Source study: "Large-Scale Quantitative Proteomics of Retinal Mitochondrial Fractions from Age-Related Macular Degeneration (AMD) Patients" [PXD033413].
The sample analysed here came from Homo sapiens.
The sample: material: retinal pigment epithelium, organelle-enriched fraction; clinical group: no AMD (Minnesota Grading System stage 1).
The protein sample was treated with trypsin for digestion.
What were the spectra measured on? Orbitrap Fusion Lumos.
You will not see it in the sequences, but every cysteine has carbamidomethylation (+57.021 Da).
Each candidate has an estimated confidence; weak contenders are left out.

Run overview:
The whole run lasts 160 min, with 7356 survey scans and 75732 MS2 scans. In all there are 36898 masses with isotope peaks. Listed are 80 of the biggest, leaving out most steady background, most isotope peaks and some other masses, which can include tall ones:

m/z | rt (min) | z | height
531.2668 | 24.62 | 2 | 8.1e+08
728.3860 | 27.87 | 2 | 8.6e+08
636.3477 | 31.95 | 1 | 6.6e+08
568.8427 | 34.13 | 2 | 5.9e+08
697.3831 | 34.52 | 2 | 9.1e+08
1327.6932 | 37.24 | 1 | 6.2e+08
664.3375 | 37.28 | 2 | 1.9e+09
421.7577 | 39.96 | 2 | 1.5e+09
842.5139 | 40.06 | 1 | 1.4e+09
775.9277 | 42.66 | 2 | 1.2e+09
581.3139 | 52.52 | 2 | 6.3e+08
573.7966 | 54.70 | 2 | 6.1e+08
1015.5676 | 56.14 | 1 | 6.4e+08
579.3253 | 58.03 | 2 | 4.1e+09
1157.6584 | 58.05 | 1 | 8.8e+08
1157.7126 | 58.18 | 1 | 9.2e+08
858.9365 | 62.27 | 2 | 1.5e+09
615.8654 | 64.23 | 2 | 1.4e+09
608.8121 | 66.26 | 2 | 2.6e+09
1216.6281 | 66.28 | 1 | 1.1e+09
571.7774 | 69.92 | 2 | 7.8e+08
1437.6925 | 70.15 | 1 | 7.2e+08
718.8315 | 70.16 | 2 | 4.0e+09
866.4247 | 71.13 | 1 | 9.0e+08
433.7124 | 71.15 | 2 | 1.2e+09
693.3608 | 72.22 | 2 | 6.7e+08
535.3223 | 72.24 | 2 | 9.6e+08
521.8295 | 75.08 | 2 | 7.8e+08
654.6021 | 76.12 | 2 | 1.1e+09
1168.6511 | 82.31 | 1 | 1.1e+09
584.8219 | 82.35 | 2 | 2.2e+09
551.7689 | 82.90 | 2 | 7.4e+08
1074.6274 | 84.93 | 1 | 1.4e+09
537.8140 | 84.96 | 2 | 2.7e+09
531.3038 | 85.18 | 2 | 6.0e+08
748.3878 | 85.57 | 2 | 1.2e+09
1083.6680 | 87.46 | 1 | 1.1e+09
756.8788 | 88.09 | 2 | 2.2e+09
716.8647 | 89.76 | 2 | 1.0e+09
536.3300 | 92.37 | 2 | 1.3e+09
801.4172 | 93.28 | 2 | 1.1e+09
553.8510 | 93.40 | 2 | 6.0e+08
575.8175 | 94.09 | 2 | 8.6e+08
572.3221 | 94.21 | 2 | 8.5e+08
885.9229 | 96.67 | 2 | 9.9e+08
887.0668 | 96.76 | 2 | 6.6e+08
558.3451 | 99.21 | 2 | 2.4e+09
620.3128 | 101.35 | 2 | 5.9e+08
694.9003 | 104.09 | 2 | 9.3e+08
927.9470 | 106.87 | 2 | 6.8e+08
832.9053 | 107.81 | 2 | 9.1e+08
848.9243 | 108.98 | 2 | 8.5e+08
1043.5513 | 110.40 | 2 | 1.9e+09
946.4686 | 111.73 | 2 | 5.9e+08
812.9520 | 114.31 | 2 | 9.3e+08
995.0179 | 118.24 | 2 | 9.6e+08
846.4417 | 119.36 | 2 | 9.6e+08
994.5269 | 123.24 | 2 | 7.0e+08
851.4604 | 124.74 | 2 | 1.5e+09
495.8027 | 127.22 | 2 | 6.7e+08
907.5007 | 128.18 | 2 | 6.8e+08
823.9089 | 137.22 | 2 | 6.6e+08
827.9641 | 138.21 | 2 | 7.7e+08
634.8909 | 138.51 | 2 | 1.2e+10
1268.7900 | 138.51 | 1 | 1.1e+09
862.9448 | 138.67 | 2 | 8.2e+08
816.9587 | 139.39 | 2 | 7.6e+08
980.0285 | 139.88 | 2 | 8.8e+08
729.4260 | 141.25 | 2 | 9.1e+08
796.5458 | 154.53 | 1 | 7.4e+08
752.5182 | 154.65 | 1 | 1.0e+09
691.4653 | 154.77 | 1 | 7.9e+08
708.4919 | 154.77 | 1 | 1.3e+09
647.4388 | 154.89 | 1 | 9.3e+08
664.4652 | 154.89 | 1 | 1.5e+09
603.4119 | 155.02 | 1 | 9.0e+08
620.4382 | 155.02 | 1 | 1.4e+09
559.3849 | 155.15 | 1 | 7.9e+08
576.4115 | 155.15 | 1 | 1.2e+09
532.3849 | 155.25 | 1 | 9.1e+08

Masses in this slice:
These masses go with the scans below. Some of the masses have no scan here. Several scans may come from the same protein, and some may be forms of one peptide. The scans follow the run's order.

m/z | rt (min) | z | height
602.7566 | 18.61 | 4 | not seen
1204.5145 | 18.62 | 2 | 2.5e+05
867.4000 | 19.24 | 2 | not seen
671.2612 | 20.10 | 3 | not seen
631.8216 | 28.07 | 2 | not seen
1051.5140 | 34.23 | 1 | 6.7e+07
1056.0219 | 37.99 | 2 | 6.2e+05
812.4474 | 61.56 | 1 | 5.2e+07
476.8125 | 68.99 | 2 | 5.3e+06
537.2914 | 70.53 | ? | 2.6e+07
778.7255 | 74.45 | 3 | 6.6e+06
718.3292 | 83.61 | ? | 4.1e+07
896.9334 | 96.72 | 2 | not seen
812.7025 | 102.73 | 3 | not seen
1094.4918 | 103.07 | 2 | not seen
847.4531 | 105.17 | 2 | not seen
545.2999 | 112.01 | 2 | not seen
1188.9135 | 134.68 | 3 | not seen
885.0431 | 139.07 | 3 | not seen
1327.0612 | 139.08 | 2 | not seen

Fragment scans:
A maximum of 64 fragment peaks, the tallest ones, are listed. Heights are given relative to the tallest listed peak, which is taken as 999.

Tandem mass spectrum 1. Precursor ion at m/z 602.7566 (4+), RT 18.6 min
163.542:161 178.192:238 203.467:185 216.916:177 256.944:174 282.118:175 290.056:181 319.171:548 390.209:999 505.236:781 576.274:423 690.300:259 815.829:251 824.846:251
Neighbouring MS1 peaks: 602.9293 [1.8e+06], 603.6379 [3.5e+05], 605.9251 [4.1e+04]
Explained peaks: 319.171 -> y3, 390.209 -> y4, 505.236 -> y5, 576.274 -> y6, 815.829 -> b14-NH3^2
Candidate sequences: {"ENEDGKEKEEENTDANADAGSR": 0.60}
From: Transient receptor potential cation channel subfamily M member 1 (TRPM1, Q7Z4N2), if the peptide is right

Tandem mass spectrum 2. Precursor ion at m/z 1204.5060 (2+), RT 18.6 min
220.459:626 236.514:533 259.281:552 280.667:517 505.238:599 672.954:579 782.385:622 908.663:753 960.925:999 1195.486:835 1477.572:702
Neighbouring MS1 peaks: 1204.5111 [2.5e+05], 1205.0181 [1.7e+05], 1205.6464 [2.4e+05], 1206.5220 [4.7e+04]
Explained peaks: 505.238 -> y5, 960.925 -> y18^2, 1195.486 -> p-H2O^2
Candidate sequences: {"ENEDGKEKEEENTDANADAGSR": 0.60}
From: Transient receptor potential cation channel subfamily M member 1 (TRPM1, Q7Z4N2), if the peptide is right

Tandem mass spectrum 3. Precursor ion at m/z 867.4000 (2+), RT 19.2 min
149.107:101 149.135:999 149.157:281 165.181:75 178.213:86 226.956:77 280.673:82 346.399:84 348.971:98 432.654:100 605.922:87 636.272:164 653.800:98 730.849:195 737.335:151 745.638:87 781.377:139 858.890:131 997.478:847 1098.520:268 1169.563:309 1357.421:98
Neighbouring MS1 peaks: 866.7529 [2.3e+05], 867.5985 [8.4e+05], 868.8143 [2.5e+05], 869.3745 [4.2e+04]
Explained peaks: 636.272 -> b7, 730.849 -> y16^2, 781.377 -> y17^2, 858.890 -> p-NH3^2, 997.478 -> y11, 1098.520 -> y12, 1169.563 -> y13
Candidate sequences: {"GDTPGHATPGHGGATSSAR": 0.90}
From: Splicing factor 3B subunit 1 (SF3B1, O75533)

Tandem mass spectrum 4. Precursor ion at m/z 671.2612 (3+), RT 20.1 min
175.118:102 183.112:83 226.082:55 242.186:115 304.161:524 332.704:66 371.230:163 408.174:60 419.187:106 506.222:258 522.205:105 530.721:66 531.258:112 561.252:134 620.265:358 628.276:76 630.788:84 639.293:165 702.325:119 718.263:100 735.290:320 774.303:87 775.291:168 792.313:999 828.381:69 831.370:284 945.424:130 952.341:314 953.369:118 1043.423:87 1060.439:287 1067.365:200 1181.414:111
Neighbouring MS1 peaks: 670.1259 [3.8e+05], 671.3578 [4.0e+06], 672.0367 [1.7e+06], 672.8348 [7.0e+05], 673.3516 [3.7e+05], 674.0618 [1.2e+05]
Explained peaks: 175.118 -> y1, 242.186 -> b2, 304.161 -> y2, 371.230 -> b3, 419.187 -> y3, 506.222 -> y4, 522.205 -> b9-NH3^2, 530.721 -> b9^2, 531.258 -> b4, 620.265 -> y5, 628.276 -> b5-NH3, 702.325 -> b6, 718.263 -> y6-NH3, 735.290 -> y6, 774.303 -> y7-H2O, 775.291 -> y7-NH3, 792.313 -> y7, 831.370 -> b7, 952.341 -> y8, 1043.423 -> b9-NH3, 1060.439 -> b9, 1067.365 -> y9, 1181.414 -> y10
Candidate sequences: {"KLECNGENDCGDNSDER": 0.99}
From: Complement component C6 (C6, P13671)

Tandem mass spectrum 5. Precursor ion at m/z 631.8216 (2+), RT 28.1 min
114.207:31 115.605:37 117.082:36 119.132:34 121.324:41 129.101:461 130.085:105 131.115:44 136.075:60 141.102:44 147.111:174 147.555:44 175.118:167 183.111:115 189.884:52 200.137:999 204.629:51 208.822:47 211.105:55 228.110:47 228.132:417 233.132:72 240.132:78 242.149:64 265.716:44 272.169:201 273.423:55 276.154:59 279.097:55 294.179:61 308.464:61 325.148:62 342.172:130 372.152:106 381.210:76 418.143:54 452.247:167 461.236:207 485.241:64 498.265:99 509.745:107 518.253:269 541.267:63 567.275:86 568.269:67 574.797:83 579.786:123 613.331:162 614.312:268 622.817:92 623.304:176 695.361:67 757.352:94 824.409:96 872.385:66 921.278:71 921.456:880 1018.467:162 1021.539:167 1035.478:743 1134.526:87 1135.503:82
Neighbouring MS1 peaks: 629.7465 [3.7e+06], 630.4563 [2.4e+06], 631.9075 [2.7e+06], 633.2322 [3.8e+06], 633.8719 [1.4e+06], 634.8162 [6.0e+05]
Explained peaks: 129.101 -> y1-H2O, 130.085 -> y1-NH3, 147.111 -> y1, 200.137 -> a2, 211.105 -> b2-NH3, 228.132 -> b2, 294.179 -> y2, 325.148 -> b3-NH3, 342.172 -> b3, 381.210 -> y3, 452.247 -> y4, 461.236 -> y8^2, 485.241 -> b9^2, 509.745 -> y9-NH3^2, 518.253 -> y9^2, 567.275 -> y5, 568.269 -> b5, 574.797 -> y10^2, 622.817 -> p-H2O^2, 623.304 -> p-NH3^2, 695.361 -> y6, 824.409 -> y7, 921.456 -> y8, 1018.467 -> y9-NH3
Candidate sequences: {"NINPEKDASFK": 0.99}
From: ELMO domain-containing protein 2 (ELMOD2, Q8IZ81)

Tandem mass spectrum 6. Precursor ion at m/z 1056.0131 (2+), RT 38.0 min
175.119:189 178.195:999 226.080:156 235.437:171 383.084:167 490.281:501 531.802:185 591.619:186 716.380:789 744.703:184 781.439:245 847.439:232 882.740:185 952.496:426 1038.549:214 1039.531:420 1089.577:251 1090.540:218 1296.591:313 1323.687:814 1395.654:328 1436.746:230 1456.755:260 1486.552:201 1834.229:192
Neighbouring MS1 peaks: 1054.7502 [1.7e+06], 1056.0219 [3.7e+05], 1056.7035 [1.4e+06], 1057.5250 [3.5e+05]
Explained peaks: 175.119 -> y1, 490.281 -> y4, 716.380 -> y6, 952.496 -> y8, 1089.577 -> y9, 1296.591 -> b12, 1323.687 -> y11, 1395.654 -> b13, 1436.746 -> y12
Candidate sequences: {"AEGSMAQLPHHHVPEPAFR": 0.90}
From: Rho guanine nucleotide exchange factor 37 (ARHGEF37, A1IGU5)

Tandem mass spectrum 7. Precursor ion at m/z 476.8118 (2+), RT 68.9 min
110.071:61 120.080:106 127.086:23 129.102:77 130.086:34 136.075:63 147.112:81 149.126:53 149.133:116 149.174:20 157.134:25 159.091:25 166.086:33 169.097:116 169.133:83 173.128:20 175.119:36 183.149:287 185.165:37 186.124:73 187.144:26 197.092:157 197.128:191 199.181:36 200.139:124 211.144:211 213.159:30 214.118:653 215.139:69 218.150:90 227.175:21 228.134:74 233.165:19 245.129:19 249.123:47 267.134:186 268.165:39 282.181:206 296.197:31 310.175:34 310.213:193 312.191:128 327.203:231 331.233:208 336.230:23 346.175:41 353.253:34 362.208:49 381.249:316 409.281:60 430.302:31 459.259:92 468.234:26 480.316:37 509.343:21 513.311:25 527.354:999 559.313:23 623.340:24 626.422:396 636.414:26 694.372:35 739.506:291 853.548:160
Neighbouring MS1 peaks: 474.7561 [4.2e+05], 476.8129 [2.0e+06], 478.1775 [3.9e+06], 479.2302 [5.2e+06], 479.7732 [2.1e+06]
Explained peaks: 129.102 -> y1-H2O, 130.086 -> y1-NH3, 147.112 -> y1, 169.133 -> internal VP-CO, 185.165 -> internal IV-CO, 186.124 -> a2, 197.092 -> b2-NH3, 197.128 -> internal VP, 200.139 -> y2-H2O, 213.159 -> internal IV, 214.118 -> b2, 218.150 -> y2, 228.134 -> internal NI, 296.197 -> internal VPV, 310.175 -> b3-NH3, 310.213 -> internal IVP, 327.203 -> b3, 331.233 -> y3, 381.249 -> internal PVIA, 409.281 -> internal IVPV, 430.302 -> y4, 527.354 -> y5, 626.422 -> y6, 739.506 -> y7, 853.548 -> y8
Candidate sequences: {"VNIVPVIAK": 0.99}
From: Septin-9 (SEPTIN9, Q9UHD8) (or a close relative)

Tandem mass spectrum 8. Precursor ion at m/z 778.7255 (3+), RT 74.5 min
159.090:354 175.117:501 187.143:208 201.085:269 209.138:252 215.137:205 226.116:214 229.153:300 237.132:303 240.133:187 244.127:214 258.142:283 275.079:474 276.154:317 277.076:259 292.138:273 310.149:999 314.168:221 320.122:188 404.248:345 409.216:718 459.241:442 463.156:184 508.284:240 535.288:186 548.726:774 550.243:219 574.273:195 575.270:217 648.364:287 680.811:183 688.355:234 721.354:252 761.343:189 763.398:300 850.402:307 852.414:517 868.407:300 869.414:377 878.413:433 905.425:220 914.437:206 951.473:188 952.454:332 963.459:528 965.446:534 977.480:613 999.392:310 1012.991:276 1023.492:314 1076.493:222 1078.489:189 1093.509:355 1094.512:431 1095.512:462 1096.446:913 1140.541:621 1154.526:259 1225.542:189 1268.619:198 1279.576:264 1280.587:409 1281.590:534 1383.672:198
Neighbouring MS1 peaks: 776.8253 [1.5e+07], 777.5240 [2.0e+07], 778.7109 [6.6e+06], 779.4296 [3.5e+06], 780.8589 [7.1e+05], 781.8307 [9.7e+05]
Explained peaks: 258.142 -> y2-H2O, 276.154 -> y2, 292.138 -> b3-H2O, 310.149 -> b3, 404.248 -> y3, 409.216 -> b4, 508.284 -> b5, 535.288 -> y4, 648.364 -> y5, 721.354 -> y18^3, 763.398 -> y6, 852.414 -> b8, 878.413 -> y7, 905.425 -> y15-NH3^2, 951.473 -> b9, 963.459 -> y16^2, 977.480 -> y8, 1012.991 -> y17^2, 1094.512 -> b19^2, 1140.541 -> y9, 1383.672 -> y11
Candidate sequences: {"ATHVVQSEVDKYVDDIMKEK": 0.99}
From: ELMO domain-containing protein 2 (ELMOD2, Q8IZ81)

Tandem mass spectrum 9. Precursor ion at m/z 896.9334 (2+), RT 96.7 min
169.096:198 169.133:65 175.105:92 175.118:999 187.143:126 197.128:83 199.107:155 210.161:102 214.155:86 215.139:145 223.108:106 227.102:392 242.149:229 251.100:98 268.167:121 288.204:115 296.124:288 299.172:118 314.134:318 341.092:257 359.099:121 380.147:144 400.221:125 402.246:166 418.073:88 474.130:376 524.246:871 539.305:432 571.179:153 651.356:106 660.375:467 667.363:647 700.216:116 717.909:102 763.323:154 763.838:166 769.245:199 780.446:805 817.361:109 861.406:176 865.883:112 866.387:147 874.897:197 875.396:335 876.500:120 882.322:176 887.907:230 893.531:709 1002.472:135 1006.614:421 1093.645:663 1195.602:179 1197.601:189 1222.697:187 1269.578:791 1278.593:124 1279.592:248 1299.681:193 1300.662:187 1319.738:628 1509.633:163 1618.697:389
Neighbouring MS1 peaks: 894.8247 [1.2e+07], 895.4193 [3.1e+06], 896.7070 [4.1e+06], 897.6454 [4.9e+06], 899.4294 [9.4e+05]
Explained peaks: 175.118 -> y1, 199.107 -> internal PE-CO, 214.155 -> internal LQ-CO, 227.102 -> internal PE, 242.149 -> internal LQ, 288.204 -> y2, 296.124 -> internal PES-H2O, 314.134 -> internal PES, 341.092 -> b3-H2O, 359.099 -> b3, 402.246 -> y3, 474.130 -> b4, 539.305 -> y4, 571.179 -> b5, 660.375 -> y11^2, 667.363 -> y5, 700.216 -> b6, 769.245 -> b7-H2O, 780.446 -> y6, 876.500 -> y7-NH3, 882.322 -> b8-H2O, 893.531 -> y7, 1006.614 -> y8, 1093.645 -> y9, 1222.697 -> y10, 1319.738 -> y11
Candidate sequences: {"CSQ[-17.0265]DPESLLLQHNLR": 0.75}
From: Signal transducer and activator of transcription 2 (STAT2, P52630), if the peptide is right

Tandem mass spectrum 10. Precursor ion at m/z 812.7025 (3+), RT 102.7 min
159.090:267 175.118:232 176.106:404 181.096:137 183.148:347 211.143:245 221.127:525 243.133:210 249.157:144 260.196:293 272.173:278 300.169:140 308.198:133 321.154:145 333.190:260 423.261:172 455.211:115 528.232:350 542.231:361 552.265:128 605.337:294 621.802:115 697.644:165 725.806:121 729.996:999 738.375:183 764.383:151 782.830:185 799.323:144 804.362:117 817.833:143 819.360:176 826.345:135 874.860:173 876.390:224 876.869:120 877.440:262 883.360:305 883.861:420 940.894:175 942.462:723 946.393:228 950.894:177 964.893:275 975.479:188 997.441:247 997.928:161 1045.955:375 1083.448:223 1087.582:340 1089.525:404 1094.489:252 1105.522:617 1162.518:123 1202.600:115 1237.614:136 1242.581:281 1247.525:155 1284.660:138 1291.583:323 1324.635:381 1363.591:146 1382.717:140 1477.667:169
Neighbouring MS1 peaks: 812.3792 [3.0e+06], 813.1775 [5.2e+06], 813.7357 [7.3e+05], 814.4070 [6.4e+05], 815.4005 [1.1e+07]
Explained peaks: 221.127 -> a2, 260.196 -> y2, 308.198 -> internal PPL, 423.261 -> y3, 455.211 -> internal PLED, 552.265 -> internal PPLED, 621.802 -> y10^2, 697.644 -> y17^3, 729.996 -> y18^3, 738.375 -> y6, 876.390 -> y14^2, 940.894 -> y15^2, 942.462 -> y8, 997.441 -> y16^2, 1045.955 -> y17^2, 1094.489 -> y18^2, 1105.522 -> y9, 1242.581 -> y10
Candidate sequences: {"FTPPLEDSCFHYGFNSNYLK": 0.99}
From: Epoxide hydrolase 1 (EPHX1, P07099)

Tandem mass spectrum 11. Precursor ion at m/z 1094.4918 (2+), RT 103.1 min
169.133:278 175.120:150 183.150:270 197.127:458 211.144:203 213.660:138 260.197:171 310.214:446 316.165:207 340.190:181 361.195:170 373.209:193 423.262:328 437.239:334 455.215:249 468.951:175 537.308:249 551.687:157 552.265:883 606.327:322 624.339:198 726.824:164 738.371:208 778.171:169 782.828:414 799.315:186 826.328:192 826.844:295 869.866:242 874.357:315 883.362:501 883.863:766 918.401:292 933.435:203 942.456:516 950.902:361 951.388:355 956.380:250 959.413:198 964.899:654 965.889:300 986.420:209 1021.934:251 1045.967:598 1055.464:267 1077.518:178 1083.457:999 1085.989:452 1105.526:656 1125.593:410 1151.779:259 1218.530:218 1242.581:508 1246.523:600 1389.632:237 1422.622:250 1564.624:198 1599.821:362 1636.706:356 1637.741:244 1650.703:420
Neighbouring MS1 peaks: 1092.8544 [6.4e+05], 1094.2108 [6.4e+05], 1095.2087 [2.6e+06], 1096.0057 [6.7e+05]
Relative to scan 10, this peptide measures about 248.12 Da lighter. Recurring here: that scan's y2, y3, y6, y8, y9, y10 and y17^2.
Explained peaks: 183.150 -> internal PL-CO, 211.144 -> internal PL, 260.197 -> y2, 423.262 -> y3, 437.239 -> b4, 455.215 -> internal PLED, 537.308 -> y4, 552.265 -> b5, 606.327 -> y5-H2O, 624.339 -> y5, 738.371 -> y6, 782.828 -> b13^2, 799.315 -> b7, 874.357 -> b15-H2O^2, 883.362 -> b15^2, 883.863 -> b15^2 isotope, 942.456 -> y8, 956.380 -> b16-NH3^2, 964.899 -> b16^2, 1045.967 -> y17^2, 1055.464 -> a9, 1083.457 -> b9, 1085.989 -> p-NH3^2, 1105.526 -> y9, 1218.530 -> a10, 1242.581 -> y10, 1246.523 -> b10, 1389.632 -> y11, 1564.624 -> b13, 1636.706 -> y13
Candidate sequences: {"PPLEDSCFHYGFNSNYLK": 0.99}
From: Epoxide hydrolase 1 (EPHX1, P07099)

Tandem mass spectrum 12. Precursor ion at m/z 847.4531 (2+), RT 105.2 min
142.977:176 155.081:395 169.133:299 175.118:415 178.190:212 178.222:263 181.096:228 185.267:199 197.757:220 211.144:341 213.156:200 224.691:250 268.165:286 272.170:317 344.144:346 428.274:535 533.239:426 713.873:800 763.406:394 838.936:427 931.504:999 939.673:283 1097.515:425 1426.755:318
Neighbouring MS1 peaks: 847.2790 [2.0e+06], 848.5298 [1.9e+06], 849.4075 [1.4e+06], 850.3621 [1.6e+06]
Explained peaks: 155.081 -> b2, 175.118 -> y1, 211.144 -> internal LP, 268.165 -> b3, 272.170 -> y2, 428.274 -> y3, 713.873 -> y13^2, 763.406 -> b8, 838.936 -> p-NH3^2, 931.504 -> y8, 1426.755 -> y13
Candidate sequences: {"PGLPSPVDFLAGDRPR": 0.90}
From: Receptor for retinol uptake STRA6 (STRA6, Q9BX79)

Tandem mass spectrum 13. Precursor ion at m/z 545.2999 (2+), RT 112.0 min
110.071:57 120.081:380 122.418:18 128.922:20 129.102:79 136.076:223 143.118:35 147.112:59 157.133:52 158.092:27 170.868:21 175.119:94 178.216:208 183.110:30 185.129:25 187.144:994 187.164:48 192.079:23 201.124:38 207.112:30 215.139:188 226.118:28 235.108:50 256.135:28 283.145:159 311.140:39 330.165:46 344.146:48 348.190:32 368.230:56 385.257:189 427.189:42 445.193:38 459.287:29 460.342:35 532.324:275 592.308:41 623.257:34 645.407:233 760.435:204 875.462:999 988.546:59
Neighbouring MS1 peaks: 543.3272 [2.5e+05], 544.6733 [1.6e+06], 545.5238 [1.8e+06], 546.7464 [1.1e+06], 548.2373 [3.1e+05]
Explained peaks: 120.081 -> immonium F, 158.092 -> y1-NH3, 175.119 -> y1, 187.144 -> a2, 215.139 -> b2, 330.165 -> b3, 344.146 -> internal LDD, 368.230 -> y3-NH3, 385.257 -> y3, 445.193 -> b4, 532.324 -> y4, 645.407 -> y5, 760.435 -> y6, 875.462 -> y7, 988.546 -> y8
Candidate sequences: {"TLDDLFPLR": 0.99}
From: 5'-3' exoribonuclease 1 (XRN1, Q8IZH2)

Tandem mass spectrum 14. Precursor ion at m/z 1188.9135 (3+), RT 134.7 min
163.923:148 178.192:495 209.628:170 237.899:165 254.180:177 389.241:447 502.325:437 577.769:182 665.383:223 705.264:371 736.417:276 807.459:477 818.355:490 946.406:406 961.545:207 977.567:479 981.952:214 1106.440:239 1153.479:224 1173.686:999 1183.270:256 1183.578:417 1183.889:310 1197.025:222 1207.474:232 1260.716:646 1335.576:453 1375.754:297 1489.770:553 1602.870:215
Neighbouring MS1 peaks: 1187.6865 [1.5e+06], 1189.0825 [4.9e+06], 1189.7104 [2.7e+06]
Explained peaks: 389.241 -> y3, 502.325 -> y4, 665.383 -> y5, 705.264 -> b6, 736.417 -> y6, 807.459 -> y7, 818.355 -> b7, 946.406 -> b8, 977.567 -> y9, 981.952 -> b18^2, 1106.440 -> b9, 1173.686 -> y11, 1207.474 -> b10, 1260.716 -> y12, 1335.576 -> b11, 1375.754 -> y13, 1489.770 -> y14, 1602.870 -> y15
Candidate sequences: {"ESGYMHIQCTKPDTVGSALNDSPVGLAAYILEK": 0.98}
From: Epoxide hydrolase 1 (EPHX1, P07099)

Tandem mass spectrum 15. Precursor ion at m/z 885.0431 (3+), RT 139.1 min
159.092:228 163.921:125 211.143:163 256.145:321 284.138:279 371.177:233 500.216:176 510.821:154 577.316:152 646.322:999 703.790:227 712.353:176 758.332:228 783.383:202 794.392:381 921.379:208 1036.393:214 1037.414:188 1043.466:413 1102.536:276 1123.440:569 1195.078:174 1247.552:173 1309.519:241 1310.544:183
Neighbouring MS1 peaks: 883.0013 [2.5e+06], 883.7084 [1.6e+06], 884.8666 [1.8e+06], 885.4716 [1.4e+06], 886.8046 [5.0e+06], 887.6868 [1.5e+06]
Explained peaks: 159.092 -> immonium W, 211.143 -> internal PI, 256.145 -> internal PW-CO, 284.138 -> internal PW, 371.177 -> b3, 500.216 -> internal PCIE, 646.322 -> y5, 703.790 -> y11^2, 758.332 -> b6, 921.379 -> y7, 1043.466 -> b9, 1123.440 -> y9, 1247.552 -> b11, 1309.519 -> y10
Candidate sequences: {"CPINCLLGDFGPWSDCDPCIEK": 0.90}
From: Complement component C6 (C6, P13671)

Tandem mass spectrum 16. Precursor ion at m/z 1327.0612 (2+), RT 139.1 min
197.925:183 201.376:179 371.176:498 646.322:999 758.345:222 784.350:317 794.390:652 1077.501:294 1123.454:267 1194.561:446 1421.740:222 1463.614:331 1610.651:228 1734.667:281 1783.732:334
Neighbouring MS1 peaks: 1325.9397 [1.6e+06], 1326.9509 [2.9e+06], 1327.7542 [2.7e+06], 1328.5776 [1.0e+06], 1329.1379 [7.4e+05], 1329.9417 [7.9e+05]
The same neutral mass as scan 15, in a different charge state and at about the same time. Shared peaks include scan 15's b3, b6, y5 and y9.
Explained peaks: 371.176 -> b3, 646.322 -> y5, 758.345 -> b6, 1123.454 -> y9, 1463.614 -> y12, 1610.651 -> y13
Candidate sequences: {"CPINCLLGDFGPWSDCDPCIEK": 0.90}
From: Complement component C6 (C6, P13671)

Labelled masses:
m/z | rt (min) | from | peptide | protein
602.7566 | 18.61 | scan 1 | ENEDGKEKEEENTDANADAGSR (uncertain) | TRPM1, if the peptide is right
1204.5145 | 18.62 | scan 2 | ENEDGKEKEEENTDANADAGSR (uncertain) | TRPM1, if the peptide is right
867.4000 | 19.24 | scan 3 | GDTPGHATPGHGGATSSAR | SF3B1
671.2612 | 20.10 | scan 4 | KLECNGENDCGDNSDER | C6
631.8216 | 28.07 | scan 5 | NINPEKDASFK | ELMOD2
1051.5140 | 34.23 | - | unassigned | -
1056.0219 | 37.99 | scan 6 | AEGSMAQLPHHHVPEPAFR | ARHGEF37
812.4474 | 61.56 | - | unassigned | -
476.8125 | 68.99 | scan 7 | VNIVPVIAK | SEPTIN9 (or a close relative)
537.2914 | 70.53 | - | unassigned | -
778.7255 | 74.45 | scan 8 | ATHVVQSEVDKYVDDIMKEK | ELMOD2
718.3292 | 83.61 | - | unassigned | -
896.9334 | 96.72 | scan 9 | CSQ[-17.0265]DPESLLLQHNLR (uncertain) | STAT2, if the peptide is right
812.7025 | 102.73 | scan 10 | FTPPLEDSCFHYGFNSNYLK | EPHX1
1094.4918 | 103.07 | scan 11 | PPLEDSCFHYGFNSNYLK | EPHX1
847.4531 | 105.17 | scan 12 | PGLPSPVDFLAGDRPR | STRA6
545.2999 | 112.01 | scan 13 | TLDDLFPLR | XRN1
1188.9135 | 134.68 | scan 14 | ESGYMHIQCTKPDTVGSALNDSPVGLAAYILEK | EPHX1
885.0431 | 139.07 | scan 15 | CPINCLLGDFGPWSDCDPCIEK | C6
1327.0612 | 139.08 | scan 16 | CPINCLLGDFGPWSDCDPCIEK | C6

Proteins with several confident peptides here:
- Scans 4, 15 and 16: 2 peptides of Complement component C6 (C6, P13671). These scans cover residues 78-99 and 155-171 of its 934 residues.
- Scans 5 and 8: 2 peptides of ELMO domain-containing protein 2 (ELMOD2, Q8IZ81). These scans cover residues 62-92 of its 293 residues.
- Scans 10, 11 and 14: 3 peptides of Epoxide hydrolase 1 (EPHX1, P07099). These scans cover residues 72-91 and 296-328 of its 455 residues.